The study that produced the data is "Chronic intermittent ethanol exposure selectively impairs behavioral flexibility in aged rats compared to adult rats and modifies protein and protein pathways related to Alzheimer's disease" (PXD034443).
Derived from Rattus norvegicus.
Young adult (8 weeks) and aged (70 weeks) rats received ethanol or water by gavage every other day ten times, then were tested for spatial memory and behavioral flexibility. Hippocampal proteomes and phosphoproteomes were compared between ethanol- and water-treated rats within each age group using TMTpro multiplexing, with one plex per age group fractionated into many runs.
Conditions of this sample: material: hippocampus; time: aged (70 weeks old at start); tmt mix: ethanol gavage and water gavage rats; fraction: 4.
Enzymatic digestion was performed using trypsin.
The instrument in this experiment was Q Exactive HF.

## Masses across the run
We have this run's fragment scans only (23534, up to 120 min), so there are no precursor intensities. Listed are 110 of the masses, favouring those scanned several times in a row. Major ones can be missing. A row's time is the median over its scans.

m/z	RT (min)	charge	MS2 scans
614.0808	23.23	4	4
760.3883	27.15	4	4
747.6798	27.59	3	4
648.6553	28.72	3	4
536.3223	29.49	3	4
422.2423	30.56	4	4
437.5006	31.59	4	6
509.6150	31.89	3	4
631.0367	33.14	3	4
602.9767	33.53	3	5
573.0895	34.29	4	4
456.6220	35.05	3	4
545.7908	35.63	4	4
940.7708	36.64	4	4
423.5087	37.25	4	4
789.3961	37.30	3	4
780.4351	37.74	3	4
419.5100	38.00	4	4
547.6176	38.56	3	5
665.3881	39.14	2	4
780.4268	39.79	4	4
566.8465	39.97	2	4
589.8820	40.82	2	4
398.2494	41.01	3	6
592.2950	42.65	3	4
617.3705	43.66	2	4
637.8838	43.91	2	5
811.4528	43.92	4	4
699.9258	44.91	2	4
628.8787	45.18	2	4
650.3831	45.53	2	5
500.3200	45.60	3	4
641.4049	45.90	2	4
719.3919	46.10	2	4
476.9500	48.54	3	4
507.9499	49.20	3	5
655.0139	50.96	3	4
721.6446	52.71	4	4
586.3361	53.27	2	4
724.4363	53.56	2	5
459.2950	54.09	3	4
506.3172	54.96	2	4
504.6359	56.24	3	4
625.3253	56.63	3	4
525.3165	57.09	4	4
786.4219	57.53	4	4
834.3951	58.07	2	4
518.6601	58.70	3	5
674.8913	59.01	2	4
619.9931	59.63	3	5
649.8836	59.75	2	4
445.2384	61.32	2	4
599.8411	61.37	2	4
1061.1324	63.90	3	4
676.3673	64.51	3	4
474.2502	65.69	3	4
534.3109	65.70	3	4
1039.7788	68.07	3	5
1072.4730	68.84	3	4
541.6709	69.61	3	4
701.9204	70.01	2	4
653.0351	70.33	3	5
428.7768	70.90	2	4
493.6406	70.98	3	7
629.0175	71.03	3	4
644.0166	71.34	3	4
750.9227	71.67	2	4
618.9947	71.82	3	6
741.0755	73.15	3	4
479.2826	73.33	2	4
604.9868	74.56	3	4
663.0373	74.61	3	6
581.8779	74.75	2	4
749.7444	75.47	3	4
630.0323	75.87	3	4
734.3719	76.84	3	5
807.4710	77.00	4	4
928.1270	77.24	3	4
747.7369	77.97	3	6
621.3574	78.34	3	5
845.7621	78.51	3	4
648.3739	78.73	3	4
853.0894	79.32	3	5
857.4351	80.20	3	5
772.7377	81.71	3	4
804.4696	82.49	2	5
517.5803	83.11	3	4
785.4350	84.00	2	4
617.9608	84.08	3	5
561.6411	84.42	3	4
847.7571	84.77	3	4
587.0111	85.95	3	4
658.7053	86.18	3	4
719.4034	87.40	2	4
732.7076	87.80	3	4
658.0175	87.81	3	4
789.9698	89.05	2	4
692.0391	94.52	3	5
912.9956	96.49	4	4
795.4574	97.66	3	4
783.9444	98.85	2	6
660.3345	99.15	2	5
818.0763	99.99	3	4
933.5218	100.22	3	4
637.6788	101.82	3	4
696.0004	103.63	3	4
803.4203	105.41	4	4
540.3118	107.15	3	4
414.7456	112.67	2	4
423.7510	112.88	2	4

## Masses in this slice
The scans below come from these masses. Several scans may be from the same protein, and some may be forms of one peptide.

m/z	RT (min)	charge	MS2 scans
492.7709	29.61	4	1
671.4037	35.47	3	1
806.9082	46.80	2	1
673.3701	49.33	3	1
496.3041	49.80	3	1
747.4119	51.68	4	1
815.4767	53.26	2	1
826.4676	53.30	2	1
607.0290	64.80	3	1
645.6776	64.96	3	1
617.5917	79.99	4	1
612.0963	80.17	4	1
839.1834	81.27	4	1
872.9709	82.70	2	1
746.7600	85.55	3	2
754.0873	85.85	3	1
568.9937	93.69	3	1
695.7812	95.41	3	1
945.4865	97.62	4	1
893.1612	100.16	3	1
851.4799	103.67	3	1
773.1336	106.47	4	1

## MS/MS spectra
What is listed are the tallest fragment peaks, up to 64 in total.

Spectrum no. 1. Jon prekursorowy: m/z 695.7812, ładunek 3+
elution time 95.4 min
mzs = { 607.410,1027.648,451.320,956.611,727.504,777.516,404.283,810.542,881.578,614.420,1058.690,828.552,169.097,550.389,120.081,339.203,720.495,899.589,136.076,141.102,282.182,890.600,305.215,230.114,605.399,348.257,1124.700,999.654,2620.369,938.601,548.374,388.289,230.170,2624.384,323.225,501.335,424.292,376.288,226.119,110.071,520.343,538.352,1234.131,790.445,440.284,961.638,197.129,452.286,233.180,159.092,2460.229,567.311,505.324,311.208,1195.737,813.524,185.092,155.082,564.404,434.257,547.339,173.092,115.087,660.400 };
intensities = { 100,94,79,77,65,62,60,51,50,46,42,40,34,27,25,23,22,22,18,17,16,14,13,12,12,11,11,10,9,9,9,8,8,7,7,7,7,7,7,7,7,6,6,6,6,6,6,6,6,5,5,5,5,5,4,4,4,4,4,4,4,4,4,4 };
Best candidate: [+304.2071]-VPLLTAGAPALGIGVK[+304.2071]
Assignment confidence: 0.99
Source protein: Atrial natriuretic peptide receptor 1 (Npr1, P18910)
Matched peaks:
607.41	y3
1027.65	b8
451.32	y1
956.61	b7
727.50	b4
777.52	y5
404.28	b1
810.54	b5-H2O
881.58	b6-H2O
614.42	b3
1058.69	y8
828.55	b5
169.10	internal-AP
550.39	y2
339.20	internal-PALG
720.50	y4
899.59	b6
141.10	internal-AP-CO
282.18	internal-PAL
890.60	y6
305.22	intact tag
230.11	internal-TAG
1124.70	b9
999.65	a8
938.60	b7-H2O
501.34	b2
376.29	a1
226.12	internal-GAP
961.64	y7
452.29	internal-PALGI
1195.74	b10
155.08	internal-TA-H2O
173.09	internal-TA

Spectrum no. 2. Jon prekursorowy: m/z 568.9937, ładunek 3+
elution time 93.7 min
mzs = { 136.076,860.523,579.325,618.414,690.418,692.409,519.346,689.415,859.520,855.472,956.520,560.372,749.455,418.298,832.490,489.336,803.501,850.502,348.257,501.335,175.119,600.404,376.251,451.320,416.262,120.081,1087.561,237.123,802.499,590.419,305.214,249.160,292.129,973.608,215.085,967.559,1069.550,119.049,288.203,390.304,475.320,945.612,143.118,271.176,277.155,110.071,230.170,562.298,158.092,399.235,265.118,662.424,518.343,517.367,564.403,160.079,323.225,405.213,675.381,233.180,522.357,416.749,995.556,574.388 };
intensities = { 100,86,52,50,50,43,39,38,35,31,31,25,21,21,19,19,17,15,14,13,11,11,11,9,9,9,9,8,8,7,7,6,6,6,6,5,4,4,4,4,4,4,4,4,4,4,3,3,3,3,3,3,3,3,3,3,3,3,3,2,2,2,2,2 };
Best candidate: [+304.2071]-LTVMTYLYQIR
Assignment confidence: 0.99
Source protein: EH domain binding protein 1 (Ehbp1, F1LVX2)
Matched peaks:
136.08	immonium Y
579.33	y4
618.41	b3
692.41	y5
519.35	b2
855.47	y6
956.52	y7
749.46	b4
418.30	b1
832.49	b5-H2O
850.50	b5
501.34	b2-H2O
175.12	y1
600.40	b3-H2O
416.26	y3
1087.56	y8
237.12	internal-TY-CO
590.42	a3
305.21	intact tag
249.16	internal-YL-CO
292.13	internal-YQ
1069.55	y8-H2O
288.20	y2
390.30	a1
271.18	y2-NH3
277.16	internal-YL
562.30	y4-NH3
158.09	y1-NH3
399.24	y3-NH3
265.12	internal-TY
405.21	internal-LYQ
675.38	y5-NH3
995.56	b6-H2O

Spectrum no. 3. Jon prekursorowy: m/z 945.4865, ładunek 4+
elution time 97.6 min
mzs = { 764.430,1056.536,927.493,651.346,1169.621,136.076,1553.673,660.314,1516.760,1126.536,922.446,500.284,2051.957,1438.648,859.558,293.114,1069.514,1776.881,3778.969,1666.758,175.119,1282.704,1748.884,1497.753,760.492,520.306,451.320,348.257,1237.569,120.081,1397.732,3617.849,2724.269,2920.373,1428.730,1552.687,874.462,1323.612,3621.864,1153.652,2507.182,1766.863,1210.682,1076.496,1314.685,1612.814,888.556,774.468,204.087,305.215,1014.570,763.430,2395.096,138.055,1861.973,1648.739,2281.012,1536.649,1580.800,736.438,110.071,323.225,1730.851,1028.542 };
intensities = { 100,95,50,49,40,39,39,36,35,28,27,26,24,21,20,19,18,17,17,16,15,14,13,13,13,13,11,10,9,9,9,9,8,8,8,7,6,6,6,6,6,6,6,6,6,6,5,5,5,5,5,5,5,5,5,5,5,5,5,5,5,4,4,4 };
Best candidate: [+304.2071]-VVSIGVPVSELLDDPSGPAGSLTSVEFC[+57.0215]GGTHLR, carrying a sodium ion in place of a proton (+21.982 Da) at an undetermined site
Assignment confidence: 0.35
Source protein: Alanine--tRNA ligase, cytoplasmic (Aars1, P50475), if the peptide is right
Matched peaks:
2051.96	y20
859.56	b6
175.12	y1
760.49	b5
120.08	immonium F
2724.27	y26
2920.37	y28
305.22	intact tag
2395.10	y23
110.07	immonium H

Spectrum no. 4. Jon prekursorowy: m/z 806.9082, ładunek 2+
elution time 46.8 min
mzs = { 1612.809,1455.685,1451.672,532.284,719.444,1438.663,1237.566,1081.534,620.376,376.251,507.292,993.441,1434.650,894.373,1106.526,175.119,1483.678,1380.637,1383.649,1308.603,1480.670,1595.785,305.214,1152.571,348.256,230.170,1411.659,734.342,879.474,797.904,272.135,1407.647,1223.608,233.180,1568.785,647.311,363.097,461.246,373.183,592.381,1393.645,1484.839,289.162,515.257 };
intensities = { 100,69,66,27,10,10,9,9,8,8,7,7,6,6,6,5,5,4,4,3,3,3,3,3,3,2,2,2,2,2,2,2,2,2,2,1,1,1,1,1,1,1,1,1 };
Best candidate: [+304.2071]-AMLVC[+57.0215]SDAATNR
Assignment confidence: 0.99
Source protein: Semaphorin-7A (Sema7a, A6J4Y5)
Matched peaks:
1612.81	prec
532.28	y5
719.44	b4
1237.57	y11
1081.53	b7
620.38	b3
376.25	b1
507.29	b2
993.44	y9
894.37	y8
1106.53	y10
175.12	y1
305.21	intact tag
1152.57	b8
348.26	a1
734.34	y7
879.47	b5
797.90	prec-H2O 2+
272.14	y2-NH3
1223.61	b9
647.31	y6
363.10	internal-C[+57.0215]SD
461.25	y4
373.18	y3-NH3
592.38	a3
289.16	y2
515.26	y5-NH3

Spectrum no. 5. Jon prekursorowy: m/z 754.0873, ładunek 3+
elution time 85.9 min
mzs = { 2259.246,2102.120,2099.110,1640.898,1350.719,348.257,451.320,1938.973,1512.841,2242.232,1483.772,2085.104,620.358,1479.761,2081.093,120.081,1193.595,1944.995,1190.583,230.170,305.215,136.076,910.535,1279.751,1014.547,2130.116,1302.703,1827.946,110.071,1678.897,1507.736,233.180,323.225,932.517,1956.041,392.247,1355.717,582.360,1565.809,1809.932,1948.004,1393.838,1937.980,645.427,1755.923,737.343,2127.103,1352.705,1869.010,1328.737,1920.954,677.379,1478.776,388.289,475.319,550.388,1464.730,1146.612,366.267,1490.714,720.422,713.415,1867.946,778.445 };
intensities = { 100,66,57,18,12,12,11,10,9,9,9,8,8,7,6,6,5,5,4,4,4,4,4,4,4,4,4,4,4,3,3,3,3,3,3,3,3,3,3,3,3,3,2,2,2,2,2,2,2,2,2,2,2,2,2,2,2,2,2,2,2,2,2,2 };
Best candidate: [+304.2071]-SLDGAPIGVVDQSLMK[+304.2071] + a sodium ion in place of a proton (+21.982 Da) (site open)
Assignment confidence: 0.90
Source protein: Erythrocyte membrane protein band 4.1-like 2 (Epb41l2, A0A0G2K162)
Matched peaks:
1640.90	y13
1350.72	b11
451.32	y1
1512.84	y11
620.36	b3
305.22	intact tag
910.54	y5
1302.70	y9
1678.90	b14
392.25	b1
582.36	y2
1565.81	b13
1809.93	b15
1755.92	y14
1869.01	y15
677.38	b4
1478.78	b12
1146.61	y7

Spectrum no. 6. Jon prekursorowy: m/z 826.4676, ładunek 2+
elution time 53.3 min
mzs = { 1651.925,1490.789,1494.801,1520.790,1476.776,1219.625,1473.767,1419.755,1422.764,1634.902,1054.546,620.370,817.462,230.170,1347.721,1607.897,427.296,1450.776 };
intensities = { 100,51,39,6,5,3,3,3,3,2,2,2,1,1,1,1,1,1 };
Best candidate: [+304.2071]-GTAVVNGEFK[+304.2071] plus a sodium ion in place of a proton (+21.982 Da), site not determined
Assignment confidence: 0.40
Source protein: Thioredoxin-dependent peroxide reductase, mitochondrial (Prdx3, Q9Z0V6), if the peptide is right
Matched peaks:
1651.93	prec
1054.55	b8
817.46	prec-H2O 2+

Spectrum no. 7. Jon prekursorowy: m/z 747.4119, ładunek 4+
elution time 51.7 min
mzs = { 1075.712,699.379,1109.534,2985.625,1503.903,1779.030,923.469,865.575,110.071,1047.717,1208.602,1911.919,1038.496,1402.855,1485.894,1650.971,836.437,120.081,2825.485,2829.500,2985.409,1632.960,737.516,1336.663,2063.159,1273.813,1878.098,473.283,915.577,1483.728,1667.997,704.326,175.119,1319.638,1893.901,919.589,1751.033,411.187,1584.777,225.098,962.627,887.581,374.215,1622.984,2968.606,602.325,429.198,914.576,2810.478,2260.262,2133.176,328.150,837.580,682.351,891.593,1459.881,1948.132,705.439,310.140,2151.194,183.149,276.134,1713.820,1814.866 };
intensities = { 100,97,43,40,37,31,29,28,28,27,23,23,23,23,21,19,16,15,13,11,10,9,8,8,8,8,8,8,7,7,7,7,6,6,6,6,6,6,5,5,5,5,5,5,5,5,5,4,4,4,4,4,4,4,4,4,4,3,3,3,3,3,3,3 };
Best candidate: [+304.2071]-K[+304.2071]QPIPTETFQVADSHPEVAQR
Assignment confidence: 0.99
Source protein: Semaphorin-7A (Sema7a, A6J4Y5)
Matched peaks:
1075.71	b4
699.38	y6
1109.53	y10
1503.90	b8
1779.03	b10
923.47	y8
865.58	b2
110.07	immonium H
1047.72	a4
1208.60	y11
1911.92	y17
1038.50	y9
1402.86	b7
1485.89	b8-H2O
1650.97	b9
836.44	y7
120.08	immonium F
1632.96	b9-H2O
737.52	b1
1336.66	y12
1273.81	b6
1878.10	b11
473.28	y4
1483.73	y13
704.33	internal-PTETFQ
175.12	y1
1319.64	y12-NH3
1893.90	y17-H2O
1751.03	a10
1584.78	y14
225.10	internal-SH
962.63	b3
374.22	y3
1622.98	a9
602.33	y5
429.20	internal-PTET
2133.18	b14-H2O
328.15	internal-PTE
837.58	a2
682.35	y6-NH3
310.14	internal-PTE-H2O
2151.19	b14
276.13	internal-FQ
1713.82	y15
1814.87	y16

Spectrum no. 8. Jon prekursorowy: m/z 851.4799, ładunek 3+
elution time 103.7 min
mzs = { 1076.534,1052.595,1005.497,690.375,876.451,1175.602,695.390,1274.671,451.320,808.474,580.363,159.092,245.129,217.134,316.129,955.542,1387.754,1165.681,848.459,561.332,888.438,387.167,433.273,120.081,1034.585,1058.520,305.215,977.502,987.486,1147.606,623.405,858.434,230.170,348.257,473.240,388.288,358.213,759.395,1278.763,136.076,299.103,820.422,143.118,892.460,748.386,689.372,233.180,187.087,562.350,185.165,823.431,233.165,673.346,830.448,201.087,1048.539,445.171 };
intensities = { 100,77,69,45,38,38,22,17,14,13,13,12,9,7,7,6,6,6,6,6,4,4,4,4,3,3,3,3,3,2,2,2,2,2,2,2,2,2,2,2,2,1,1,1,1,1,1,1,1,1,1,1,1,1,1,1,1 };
Best candidate: [+304.2071]-QQEWEAVVLIPFIDEK[+304.2071]
Assignment confidence: 0.99
Source protein: 5'-3' exoribonuclease 1 (Xrn1, D4ABN8)
Matched peaks:
1076.53	b6
1052.60	y6
1005.50	b5
690.38	b3
876.45	b4
1175.60	b7
695.39	y3
1274.67	b8
451.32	y1
808.47	y4
580.36	y2
159.09	immonium W
245.13	internal-PF
217.13	internal-PF-CO
316.13	internal-EW
955.54	y5
1387.75	b9
1165.68	y7
848.46	a4
561.33	b2
387.17	internal-WEA
433.27	b1
120.08	immonium F
1034.59	y6-H2O
1058.52	b6-H2O
305.22	intact tag
977.50	a5
987.49	b5-H2O
1147.61	a7
473.24	internal-PFID
358.21	internal-IPF
1278.76	y8
562.35	y2-H2O
673.35	b3-NH3
201.09	internal-EA
1048.54	a6
445.17	internal-EWE

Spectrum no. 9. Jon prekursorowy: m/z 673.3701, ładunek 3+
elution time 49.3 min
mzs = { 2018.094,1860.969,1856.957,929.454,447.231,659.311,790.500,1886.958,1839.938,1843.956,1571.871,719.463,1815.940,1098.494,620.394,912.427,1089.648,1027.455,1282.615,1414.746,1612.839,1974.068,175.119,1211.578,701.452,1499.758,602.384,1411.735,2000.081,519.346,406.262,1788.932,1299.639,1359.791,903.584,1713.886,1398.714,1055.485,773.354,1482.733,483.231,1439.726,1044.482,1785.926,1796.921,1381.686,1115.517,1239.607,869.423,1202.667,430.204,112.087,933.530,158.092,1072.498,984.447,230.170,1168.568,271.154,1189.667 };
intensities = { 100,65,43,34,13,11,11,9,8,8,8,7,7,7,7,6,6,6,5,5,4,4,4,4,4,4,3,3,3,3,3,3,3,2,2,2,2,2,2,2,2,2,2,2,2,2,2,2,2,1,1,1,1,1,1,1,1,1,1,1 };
Best candidate: [+304.2071]-TITVALADGGRPDNTGR
Assignment confidence: 0.99
Source protein: Alanine--tRNA ligase, cytoplasmic (Aars1, P50475)
Matched peaks:
2018.09	prec
929.45	y9
447.23	y4
659.31	y6
790.50	b5
1571.87	b13
719.46	b4
1098.49	y11-NH3
620.39	b3
912.43	y9-NH3
1089.65	b8
1027.46	y10-NH3
1282.62	y13-NH3
1612.84	y16
175.12	y1
1211.58	y12-NH3
701.45	b4-H2O
1499.76	y15
602.38	b3-H2O
519.35	b2
406.26	b1
1299.64	y13
1359.79	b11
903.58	b6
1398.71	y14
1482.73	y15-NH3
483.23	internal-RPDN
1044.48	y10
1381.69	y14-NH3
1115.52	y11
430.20	y4-NH3
112.09	immonium R-NH3
158.09	y1-NH3

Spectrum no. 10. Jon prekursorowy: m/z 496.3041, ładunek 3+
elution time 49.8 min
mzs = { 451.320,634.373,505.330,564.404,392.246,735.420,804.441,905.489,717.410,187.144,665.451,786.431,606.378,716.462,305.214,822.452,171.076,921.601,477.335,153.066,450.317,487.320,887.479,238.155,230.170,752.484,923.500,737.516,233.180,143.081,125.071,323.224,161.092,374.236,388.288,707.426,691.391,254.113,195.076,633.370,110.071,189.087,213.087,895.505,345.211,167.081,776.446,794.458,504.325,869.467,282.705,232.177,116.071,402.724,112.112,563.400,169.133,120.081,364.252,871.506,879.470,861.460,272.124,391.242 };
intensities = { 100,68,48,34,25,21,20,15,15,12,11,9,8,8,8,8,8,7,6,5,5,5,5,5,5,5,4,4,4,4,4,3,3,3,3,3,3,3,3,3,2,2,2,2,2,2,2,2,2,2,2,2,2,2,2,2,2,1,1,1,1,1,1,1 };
Best candidate: [+304.2071]-SLETSTIK[+304.2071]
Assignment confidence: 0.99
Source protein: RAS protein activator like 1 (Rasal1, D3ZHY9)
Matched peaks:
451.32	y1
634.37	b3
505.33	b2
564.40	y2
392.25	b1
735.42	b4
804.44	b5-H2O
905.49	b6-H2O
717.41	b4-H2O
665.45	y3
606.38	a3
305.21	intact tag
822.45	b5
171.08	internal-TS-H2O
477.34	a2
487.32	b2-H2O
752.48	y4
923.50	b6
161.09	internal-TS-CO
707.43	a4
189.09	internal-TS
895.51	a6
794.46	a5
282.71	y2 2+
364.25	a1

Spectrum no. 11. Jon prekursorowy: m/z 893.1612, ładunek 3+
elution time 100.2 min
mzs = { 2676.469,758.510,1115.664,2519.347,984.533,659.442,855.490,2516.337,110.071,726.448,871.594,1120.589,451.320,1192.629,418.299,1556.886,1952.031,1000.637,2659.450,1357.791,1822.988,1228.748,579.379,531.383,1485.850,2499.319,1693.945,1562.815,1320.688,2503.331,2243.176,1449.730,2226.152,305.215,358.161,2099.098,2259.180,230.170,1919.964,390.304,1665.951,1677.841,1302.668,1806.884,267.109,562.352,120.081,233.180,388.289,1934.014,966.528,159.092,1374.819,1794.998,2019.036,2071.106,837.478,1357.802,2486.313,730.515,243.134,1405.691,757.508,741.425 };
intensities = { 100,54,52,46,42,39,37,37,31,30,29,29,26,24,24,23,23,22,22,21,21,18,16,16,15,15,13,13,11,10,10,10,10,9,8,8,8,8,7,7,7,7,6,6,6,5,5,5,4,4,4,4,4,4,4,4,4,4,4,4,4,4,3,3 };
Best candidate: [+304.2071]-LLQVLEDLEQAHEEFQK[+304.2071]
Assignment confidence: 0.99
Source protein: RAS protein activator like 1 (Rasal1, D3ZHY9)
Matched peaks:
758.51	b4
1115.66	b7
984.53	y5
659.44	b3
855.49	y4
110.07	immonium H
726.45	y3
871.59	b5
451.32	y1
1192.63	y7
418.30	b1
1556.89	b11
1952.03	b14
1000.64	b6
1357.79	b9
1822.99	b13
1228.75	b8
579.38	y2
531.38	b2
1485.85	b10
1693.95	b12
1562.82	y10
1320.69	y8
1449.73	y9
305.22	intact tag
358.16	internal-LED
2099.10	b15
1919.96	y13
390.30	a1
1665.95	a12
1677.84	y11
1302.67	y8-H2O
1806.88	y12
267.11	internal-HE
562.35	y2-NH3
120.08	immonium F
1934.01	b14-H2O
966.53	y5-H2O
1795.00	a13
2019.04	y14
2071.11	a15
837.48	y4-H2O
730.52	a4
243.13	internal-LE

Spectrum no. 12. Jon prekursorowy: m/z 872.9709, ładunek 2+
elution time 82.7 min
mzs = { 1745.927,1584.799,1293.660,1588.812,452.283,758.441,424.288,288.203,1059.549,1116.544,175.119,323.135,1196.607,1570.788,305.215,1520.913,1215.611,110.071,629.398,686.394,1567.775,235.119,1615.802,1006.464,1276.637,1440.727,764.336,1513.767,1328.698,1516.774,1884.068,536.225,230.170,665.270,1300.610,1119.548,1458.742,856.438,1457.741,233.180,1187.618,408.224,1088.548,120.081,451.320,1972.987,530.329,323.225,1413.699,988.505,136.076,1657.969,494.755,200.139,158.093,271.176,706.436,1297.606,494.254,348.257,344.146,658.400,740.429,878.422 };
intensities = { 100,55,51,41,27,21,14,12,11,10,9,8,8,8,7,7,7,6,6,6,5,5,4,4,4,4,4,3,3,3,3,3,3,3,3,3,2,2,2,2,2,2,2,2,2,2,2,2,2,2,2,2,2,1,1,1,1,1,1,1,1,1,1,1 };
Best candidate: [+304.2071]-FPHWDEVLELR
Assignment confidence: 0.99
Source protein: RAS protein activator like 1 (Rasal1, D3ZHY9)
Matched peaks:
1293.66	y10
452.28	b1
758.44	y6
424.29	a1
288.20	y2
1059.55	y8
1116.54	b6
175.12	y1
1196.61	y9
305.22	intact tag
1215.61	b7
110.07	immonium H
629.40	y5
686.39	b3
235.12	internal-PH
1276.64	y10-NH3
764.34	internal-PHWDEV
1328.70	b8
536.23	internal-PHWD
665.27	internal-PHWDE
1458.74	b9 isotope
856.44	y7-NH3
1457.74	b9
1187.62	a7
1088.55	a6
120.08	immonium F
530.33	y4
494.76	b5 2+ isotope
158.09	y1-NH3
271.18	y2-NH3
494.25	b5 2+
344.15	internal-DEV
658.40	a3
740.43	y6-H2O

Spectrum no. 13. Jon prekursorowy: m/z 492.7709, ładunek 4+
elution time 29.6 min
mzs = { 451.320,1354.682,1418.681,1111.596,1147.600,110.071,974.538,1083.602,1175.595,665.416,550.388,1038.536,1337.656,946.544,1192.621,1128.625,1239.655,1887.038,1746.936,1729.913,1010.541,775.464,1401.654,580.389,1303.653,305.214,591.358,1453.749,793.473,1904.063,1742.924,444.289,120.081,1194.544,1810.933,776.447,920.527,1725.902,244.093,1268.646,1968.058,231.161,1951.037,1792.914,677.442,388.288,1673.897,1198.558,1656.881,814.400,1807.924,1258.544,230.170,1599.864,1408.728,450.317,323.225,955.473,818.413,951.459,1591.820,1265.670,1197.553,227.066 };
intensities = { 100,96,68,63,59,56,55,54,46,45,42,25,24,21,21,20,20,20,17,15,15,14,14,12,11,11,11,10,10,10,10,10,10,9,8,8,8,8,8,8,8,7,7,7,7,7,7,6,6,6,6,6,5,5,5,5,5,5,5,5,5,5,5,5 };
Best candidate: [+304.2071]-RFPGM[+15.9949]EHQDVK[+304.2071]
Assignment confidence: 0.99
Source protein: RAS protein activator like 1 (Rasal1, D3ZHY9)
Matched peaks:
451.32	y1
1354.68	b9-CH4SO
1418.68	b9
1111.60	b7-CH4SO
1147.60	a7
110.07	immonium H
974.54	b6-CH4SO
1175.60	b7
665.42	y3
550.39	y2
1038.54	b6
1239.66	b8-CH4SO
1010.54	a6
775.46	y4-H2O
1401.65	b9-NH3
580.39	a2
1303.65	b8
305.21	intact tag
591.36	b2-NH3
1453.75	b10-CH4SO
793.47	y4
120.08	immonium F
776.45	y4-NH3
244.09	internal-QD
1968.06	prec
231.16	b1 2+
677.44	a3

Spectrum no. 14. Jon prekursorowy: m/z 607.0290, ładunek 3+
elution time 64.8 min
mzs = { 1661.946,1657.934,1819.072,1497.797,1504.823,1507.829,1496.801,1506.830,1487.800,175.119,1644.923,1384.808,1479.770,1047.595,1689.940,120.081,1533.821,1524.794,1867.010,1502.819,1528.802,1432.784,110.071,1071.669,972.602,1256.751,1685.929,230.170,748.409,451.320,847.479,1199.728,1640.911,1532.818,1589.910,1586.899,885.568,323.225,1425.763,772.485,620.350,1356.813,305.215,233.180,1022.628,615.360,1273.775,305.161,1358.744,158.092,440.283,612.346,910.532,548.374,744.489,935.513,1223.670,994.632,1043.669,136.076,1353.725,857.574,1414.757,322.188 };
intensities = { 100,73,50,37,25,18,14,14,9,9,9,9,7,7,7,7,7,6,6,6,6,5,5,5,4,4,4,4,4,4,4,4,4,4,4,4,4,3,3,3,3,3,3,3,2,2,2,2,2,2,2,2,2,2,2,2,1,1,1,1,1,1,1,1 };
Best candidate: none found

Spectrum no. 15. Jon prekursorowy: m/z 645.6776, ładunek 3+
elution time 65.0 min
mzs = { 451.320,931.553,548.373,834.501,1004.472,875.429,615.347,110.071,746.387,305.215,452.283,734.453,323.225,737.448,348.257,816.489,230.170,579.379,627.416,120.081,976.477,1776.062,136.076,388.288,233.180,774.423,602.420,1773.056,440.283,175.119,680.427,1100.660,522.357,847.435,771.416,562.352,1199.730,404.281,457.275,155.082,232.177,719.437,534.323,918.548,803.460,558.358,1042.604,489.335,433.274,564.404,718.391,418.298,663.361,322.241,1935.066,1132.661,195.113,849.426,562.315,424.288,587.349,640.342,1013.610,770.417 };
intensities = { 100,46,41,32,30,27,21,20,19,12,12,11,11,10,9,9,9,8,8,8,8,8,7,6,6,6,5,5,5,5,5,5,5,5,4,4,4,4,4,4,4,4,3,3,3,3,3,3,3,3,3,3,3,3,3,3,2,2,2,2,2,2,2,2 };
Best candidate: [+304.2071]-FYMEEPPGTQK[+304.2071]
Assignment confidence: 0.99
Source protein: 5'-3' exoribonuclease 1 (Xrn1, D4ABN8)
Matched peaks:
451.32	y1
931.55	y6
834.50	y5
1004.47	b5
875.43	b4
615.35	b2
746.39	b3
305.22	intact tag
452.28	b1
737.45	y4
816.49	y5-H2O
579.38	y2
120.08	immonium F
976.48	a5
136.08	immonium Y
680.43	y3
847.44	a4
562.35	y2-NH3
457.28	y6-H2O 2+
155.08	internal-PG
719.44	y4-H2O
718.39	a3
195.11	internal-PP
424.29	a1
587.35	a2

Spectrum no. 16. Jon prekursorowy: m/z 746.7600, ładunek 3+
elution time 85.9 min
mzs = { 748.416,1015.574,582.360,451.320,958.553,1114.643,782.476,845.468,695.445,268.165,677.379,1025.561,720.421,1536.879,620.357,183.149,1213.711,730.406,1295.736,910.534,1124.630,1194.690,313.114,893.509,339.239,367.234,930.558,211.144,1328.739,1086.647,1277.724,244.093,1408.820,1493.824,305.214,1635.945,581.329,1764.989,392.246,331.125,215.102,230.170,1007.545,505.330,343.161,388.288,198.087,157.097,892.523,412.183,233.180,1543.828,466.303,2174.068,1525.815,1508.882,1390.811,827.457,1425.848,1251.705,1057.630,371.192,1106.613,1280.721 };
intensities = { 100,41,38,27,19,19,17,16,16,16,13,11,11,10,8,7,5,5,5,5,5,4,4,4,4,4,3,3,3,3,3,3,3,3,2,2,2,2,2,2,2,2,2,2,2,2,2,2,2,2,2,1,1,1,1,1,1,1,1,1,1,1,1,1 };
Compared with scan 5, this peptide measures about 21.98 Da lighter. Shared peaks include that scan's b1, b3, b4, y1, y2 and y5. Moved by the same mass: that scan's b11 to 1328.74, b13 to 1543.83, y7 to 1124.63, y9 to 1280.72.
Best candidate: [+304.2071]-SLDGAPIGVVDQSLMK[+304.2071]
Assignment confidence: 0.99
Source protein: Erythrocyte membrane protein band 4.1-like 2 (Epb41l2, A0A0G2K162)
Matched peaks:
748.42	b5
1015.57	b8
582.36	y2
451.32	y1
958.55	b7
1114.64	b9
782.48	y4
845.47	b6
695.45	y3
268.17	internal-PIG
677.38	b4
1025.56	y6
720.42	a5
620.36	b3
183.15	internal-PI-CO
1213.71	b10
730.41	b5-H2O
910.53	y5
1124.63	y7
313.11	internal-DQS-H2O
893.51	y5-NH3
367.23	internal-PIGV
930.56	a7
211.14	internal-PI
1328.74	b11
1086.65	a9
244.09	internal-DQ
305.21	intact tag
581.33	internal-PIGVVD
392.25	b1
331.13	internal-DQS
215.10	internal-VD
1007.55	y6-H2O
505.33	b2
343.16	internal-VDQ
157.10	internal-GV
892.52	y5-H2O
1543.83	b13
466.30	internal-PIGVV
1525.82	b13-H2O
827.46	b6-H2O
371.19	internal-GVVD
1106.61	y7-H2O
1280.72	y9

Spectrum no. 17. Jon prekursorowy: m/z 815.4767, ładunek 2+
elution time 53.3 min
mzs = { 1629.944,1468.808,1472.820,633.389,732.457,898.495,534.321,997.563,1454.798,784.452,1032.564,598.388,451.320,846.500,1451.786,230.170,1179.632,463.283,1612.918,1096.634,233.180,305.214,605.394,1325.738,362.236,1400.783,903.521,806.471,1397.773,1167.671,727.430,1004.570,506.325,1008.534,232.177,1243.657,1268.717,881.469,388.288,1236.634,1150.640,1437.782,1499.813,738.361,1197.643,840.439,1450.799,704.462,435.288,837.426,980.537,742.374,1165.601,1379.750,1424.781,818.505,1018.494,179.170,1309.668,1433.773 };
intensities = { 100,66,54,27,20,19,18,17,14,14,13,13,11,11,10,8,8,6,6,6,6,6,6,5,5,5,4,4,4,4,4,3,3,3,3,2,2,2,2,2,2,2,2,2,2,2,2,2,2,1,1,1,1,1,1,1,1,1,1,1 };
Best candidate: [+304.2071]-GTAVVNGEFK[+304.2071]
Assignment confidence: 0.99
Source protein: Thioredoxin-dependent peroxide reductase, mitochondrial (Prdx3, Q9Z0V6)
Matched peaks:
1629.94	prec
633.39	b4
732.46	b5
898.50	y5
534.32	b3
997.56	y6
784.45	y4
1032.56	b8
598.39	y2
451.32	y1
846.50	b6
1179.63	b9
463.28	b2
1096.63	y7
305.21	intact tag
605.39	a4
362.24	b1
903.52	b7
806.47	prec-H2O 2+
1167.67	y8
727.43	y3
1004.57	a8
506.33	a3
1268.72	y9
881.47	y5-NH3
1150.64	y8-NH3
704.46	a5
435.29	a2
980.54	y6-NH3
818.51	a6

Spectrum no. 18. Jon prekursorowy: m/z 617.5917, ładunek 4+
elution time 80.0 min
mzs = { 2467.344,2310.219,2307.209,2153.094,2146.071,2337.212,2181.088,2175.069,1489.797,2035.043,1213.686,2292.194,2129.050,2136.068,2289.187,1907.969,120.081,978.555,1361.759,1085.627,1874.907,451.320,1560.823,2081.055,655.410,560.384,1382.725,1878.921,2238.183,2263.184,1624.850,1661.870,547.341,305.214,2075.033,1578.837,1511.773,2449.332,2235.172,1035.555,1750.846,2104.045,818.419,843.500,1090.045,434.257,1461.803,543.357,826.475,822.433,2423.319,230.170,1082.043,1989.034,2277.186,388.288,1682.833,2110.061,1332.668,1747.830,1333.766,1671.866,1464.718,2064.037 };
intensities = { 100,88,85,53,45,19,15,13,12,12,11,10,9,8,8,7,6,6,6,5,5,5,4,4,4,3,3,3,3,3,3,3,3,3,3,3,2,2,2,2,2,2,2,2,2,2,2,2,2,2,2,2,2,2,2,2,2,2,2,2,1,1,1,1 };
Best candidate: unidentified

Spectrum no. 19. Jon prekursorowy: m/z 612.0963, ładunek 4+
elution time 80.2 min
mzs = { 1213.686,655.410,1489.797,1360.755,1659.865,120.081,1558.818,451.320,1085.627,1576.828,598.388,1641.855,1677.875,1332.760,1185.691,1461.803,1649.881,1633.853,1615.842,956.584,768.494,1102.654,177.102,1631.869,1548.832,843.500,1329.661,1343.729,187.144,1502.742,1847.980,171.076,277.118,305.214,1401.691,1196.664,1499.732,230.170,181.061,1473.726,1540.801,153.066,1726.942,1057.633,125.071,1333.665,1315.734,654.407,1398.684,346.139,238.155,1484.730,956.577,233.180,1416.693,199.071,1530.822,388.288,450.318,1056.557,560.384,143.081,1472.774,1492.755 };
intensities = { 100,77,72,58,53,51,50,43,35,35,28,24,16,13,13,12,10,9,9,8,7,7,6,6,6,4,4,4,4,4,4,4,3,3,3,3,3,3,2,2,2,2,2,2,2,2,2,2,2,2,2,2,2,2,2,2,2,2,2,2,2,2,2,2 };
Best candidate: [+304.2071]-VRPGELEQFESTIGFK[+304.2071]
Assignment confidence: 0.99
Source protein: Erythrocyte membrane protein band 4.1-like 2 (Epb41l2, A0A0G2K162)
Matched peaks:
1213.69	b8
655.41	y3
1489.80	b10
1360.76	b9
1659.87	b12-H2O
120.08	immonium F
1558.82	b11-H2O
451.32	y1
1085.63	b7
1576.83	b11
598.39	y2
1677.88	b12
1332.76	a9
1185.69	a8
1461.80	a10
1649.88	a12
956.58	b6
768.49	y4
1548.83	a11
843.50	b5
1343.73	b9-NH3
1847.98	b14
277.12	internal-FE
305.21	intact tag
1196.66	b8-NH3
1057.63	a7
956.58	y6
560.38	b2
1472.77	b10-NH3

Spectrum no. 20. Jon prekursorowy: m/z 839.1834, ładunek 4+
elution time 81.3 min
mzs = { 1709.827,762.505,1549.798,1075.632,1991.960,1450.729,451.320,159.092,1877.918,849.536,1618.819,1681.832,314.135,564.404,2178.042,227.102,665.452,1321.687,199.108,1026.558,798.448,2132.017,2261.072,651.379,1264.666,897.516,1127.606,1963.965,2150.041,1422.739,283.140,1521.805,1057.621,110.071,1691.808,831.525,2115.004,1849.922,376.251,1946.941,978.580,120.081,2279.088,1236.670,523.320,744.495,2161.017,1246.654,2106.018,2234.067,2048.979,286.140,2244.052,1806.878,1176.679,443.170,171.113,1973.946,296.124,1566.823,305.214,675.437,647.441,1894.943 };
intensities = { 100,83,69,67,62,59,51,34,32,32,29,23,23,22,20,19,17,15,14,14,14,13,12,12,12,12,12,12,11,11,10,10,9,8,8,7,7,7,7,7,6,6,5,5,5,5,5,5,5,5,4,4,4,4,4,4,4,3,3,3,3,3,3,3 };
Best candidate: [+304.2071]-AFQFVETHGEVC[+57.0215]PANWTPESPTIK[+304.2071]
Assignment confidence: 0.99
Source protein: Thioredoxin-dependent peroxide reductase, mitochondrial (Prdx3, Q9Z0V6)
Matched peaks:
1709.83	b12
762.51	y4
1549.80	b11
1075.63	y7
1991.96	b15
1450.73	b10
451.32	y1
159.09	immonium W
1877.92	b14
849.54	y5
1681.83	a12
314.14	internal-PES
564.40	y2
2178.04	b16
227.10	internal-PE
665.45	y3
1321.69	b9
199.11	internal-TP
1026.56	b6
798.45	b4
2261.07	b17-H2O
651.38	b3
1264.67	b8
897.52	b5
1127.61	b7
1963.97	a15
2150.04	a16
1422.74	a10
283.14	internal-PAN
1521.81	a11
1057.62	y7-H2O
110.07	immonium H
1691.81	b12-H2O
831.53	y5-H2O
1849.92	a14
376.25	b1
978.58	y6
120.08	immonium F
2279.09	b17
1236.67	a8
523.32	b2
744.50	y4-H2O
2161.02	b16-NH3
1246.65	b8-H2O
286.14	internal-GEV
1806.88	b13
1176.68	y8
443.17	internal-C[+57.0215]PAN
171.11	internal-TP-CO
1973.95	b15-H2O
296.12	internal-PES-H2O
305.21	intact tag
647.44	y3-H2O

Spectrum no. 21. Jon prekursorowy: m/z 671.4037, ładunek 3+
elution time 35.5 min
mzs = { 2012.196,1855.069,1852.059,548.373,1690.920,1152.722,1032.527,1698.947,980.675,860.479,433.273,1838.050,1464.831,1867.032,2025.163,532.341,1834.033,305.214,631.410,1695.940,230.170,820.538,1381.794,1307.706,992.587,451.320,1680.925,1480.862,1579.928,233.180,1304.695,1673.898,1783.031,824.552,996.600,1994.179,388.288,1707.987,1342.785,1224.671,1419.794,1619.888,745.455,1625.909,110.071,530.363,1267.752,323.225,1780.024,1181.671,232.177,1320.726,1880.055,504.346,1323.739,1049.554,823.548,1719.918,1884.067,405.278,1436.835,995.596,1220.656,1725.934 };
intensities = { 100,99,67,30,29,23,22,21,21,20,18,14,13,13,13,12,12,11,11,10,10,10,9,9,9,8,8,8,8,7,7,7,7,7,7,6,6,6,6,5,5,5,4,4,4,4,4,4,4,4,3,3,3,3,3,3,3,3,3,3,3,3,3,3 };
Best candidate: [+304.2071]-QVVNDGDK[+304.2071]PK[+304.2071]
Assignment confidence: 0.99
Source protein: Heat shock 70 kDa protein 1B (Hspa1b, P0DMW1)
Matched peaks:
2012.20	prec
548.37	y2
1152.72	y5
1032.53	b7
980.68	y3
860.48	b5
433.27	b1
1464.83	b8
532.34	b2
305.21	intact tag
631.41	b3
1381.79	y7
451.32	y1
1480.86	y8
1579.93	y9
745.46	b4
530.36	y2-H2O
1267.75	y6
504.35	a2
405.28	a1
1436.84	a8

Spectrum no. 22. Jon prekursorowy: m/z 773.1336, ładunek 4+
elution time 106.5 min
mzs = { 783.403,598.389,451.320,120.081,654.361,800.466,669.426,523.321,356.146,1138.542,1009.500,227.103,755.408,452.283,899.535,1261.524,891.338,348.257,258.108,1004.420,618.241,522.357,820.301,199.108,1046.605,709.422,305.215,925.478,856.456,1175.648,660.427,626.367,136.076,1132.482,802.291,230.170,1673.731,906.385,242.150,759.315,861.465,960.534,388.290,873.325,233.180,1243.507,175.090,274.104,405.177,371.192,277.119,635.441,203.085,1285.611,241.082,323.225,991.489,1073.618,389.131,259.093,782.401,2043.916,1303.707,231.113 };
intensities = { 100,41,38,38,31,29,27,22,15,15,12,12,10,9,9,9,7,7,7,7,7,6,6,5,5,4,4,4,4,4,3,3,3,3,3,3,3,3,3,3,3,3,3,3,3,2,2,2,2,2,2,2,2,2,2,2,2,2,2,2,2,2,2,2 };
Best candidate: [+304.2071]-FAMEPEEFDSDALQEFVMAFK[+304.2071]
Assignment confidence: 0.99
Source protein: Protein disulfide-isomerase A4 (Pdia4, P38659)
Matched peaks:
783.40	b4
598.39	y2
451.32	y1
120.08	immonium F
654.36	b3
800.47	y4
669.43	y3
523.32	b2
356.15	internal-EPE
1138.54	b7
1009.50	b6
227.10	internal-EP
755.41	a4
452.28	b1
899.54	y5
258.11	internal-QE
618.24	internal-PEEFD
199.11	internal-EP-CO
1046.61	y6
305.22	intact tag
1175.65	y7
626.37	a3
1673.73	b12
242.15	internal-LQ
175.09	internal-AM-CO
274.10	internal-SDA
405.18	internal-QEF
371.19	internal-LQE
277.12	internal-EF
203.09	internal-AM
1285.61	b8
241.08	internal-EE-H2O
991.49	b6-H2O
389.13	internal-DSDA
259.09	internal-EE
2043.92	b15
1303.71	y8

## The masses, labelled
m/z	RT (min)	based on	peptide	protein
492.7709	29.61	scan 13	[+304.2071]-RFPGM[+15.9949]EHQDVK[+304.2071]	Rasal1
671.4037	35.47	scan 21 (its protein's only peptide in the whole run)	[+304.2071]-QVVNDGDK[+304.2071]PK[+304.2071]	Hspa1b (rests on one peptide)
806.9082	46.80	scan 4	[+304.2071]-AMLVC[+57.0215]SDAATNR	Sema7a
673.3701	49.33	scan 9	[+304.2071]-TITVALADGGRPDNTGR	Aars1
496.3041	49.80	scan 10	[+304.2071]-SLETSTIK[+304.2071]	Rasal1
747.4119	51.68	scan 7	[+304.2071]-K[+304.2071]QPIPTETFQVADSHPEVAQR	Sema7a
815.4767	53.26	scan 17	[+304.2071]-GTAVVNGEFK[+304.2071]	Prdx3
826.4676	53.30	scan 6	[+304.2071]-GTAVVNGEFK[+304.2071] with a sodium ion in place of a proton (+21.982 Da) (unlocalised) (only a guess)	Prdx3, if the peptide is right
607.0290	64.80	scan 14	unknown	-
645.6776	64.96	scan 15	[+304.2071]-FYMEEPPGTQK[+304.2071]	Xrn1
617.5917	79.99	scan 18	unknown	-
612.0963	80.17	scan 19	[+304.2071]-VRPGELEQFESTIGFK[+304.2071]	Epb41l2
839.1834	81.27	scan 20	[+304.2071]-AFQFVETHGEVC[+57.0215]PANWTPESPTIK[+304.2071]	Prdx3
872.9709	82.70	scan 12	[+304.2071]-FPHWDEVLELR	Rasal1
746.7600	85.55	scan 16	[+304.2071]-SLDGAPIGVVDQSLMK[+304.2071]	Epb41l2
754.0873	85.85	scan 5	[+304.2071]-SLDGAPIGVVDQSLMK[+304.2071] with a sodium ion in place of a proton (+21.982 Da); the site is not settled	Epb41l2
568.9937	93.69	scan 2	[+304.2071]-LTVMTYLYQIR	Ehbp1
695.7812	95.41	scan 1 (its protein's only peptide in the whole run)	[+304.2071]-VPLLTAGAPALGIGVK[+304.2071]	Npr1 (rests on one peptide)
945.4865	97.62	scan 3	[+304.2071]-VVSIGVPVSELLDDPSGPAGSLTSVEFC[+57.0215]GGTHLR plus a sodium ion in place of a proton (+21.982 Da), site not determined (only a guess)	Aars1, if the peptide is right
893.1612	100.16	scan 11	[+304.2071]-LLQVLEDLEQAHEEFQK[+304.2071]	Rasal1
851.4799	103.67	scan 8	[+304.2071]-QQEWEAVVLIPFIDEK[+304.2071]	Xrn1
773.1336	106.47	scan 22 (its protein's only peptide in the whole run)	[+304.2071]-FAMEPEEFDSDALQEFVMAFK[+304.2071]	Pdia4 (rests on one peptide)

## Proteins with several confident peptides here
- Scans 4 and 7: 2 peptides of Semaphorin-7A (Sema7a, A6J4Y5). These scans cover residues 285-296 and 368-388 of its 666 residues.
- Scans 5, 16 and 19: 2 peptides of Erythrocyte membrane protein band 4.1-like 2 (Epb41l2, A0A0G2K162). These scans cover residues 454-469 and 545-560 of its 1048 residues.
- Scans 8 and 15: 2 peptides of 5'-3' exoribonuclease 1 (Xrn1, D4ABN8). These scans cover residues 557-572 and 737-747 of its 1719 residues.
- Scans 10, 11, 12 and 13: 4 peptides of RAS protein activator like 1 (Rasal1, D3ZHY9). These scans cover residues 166-173, 177-187, 450-460 and 783-799 of its 801 residues.
- Scans 17 and 20: 2 peptides of Thioredoxin-dependent peroxide reductase, mitochondrial (Prdx3, Q9Z0V6). These scans cover residues 75-84 and 219-242 of its 257 residues. Scan 6 may belong here too.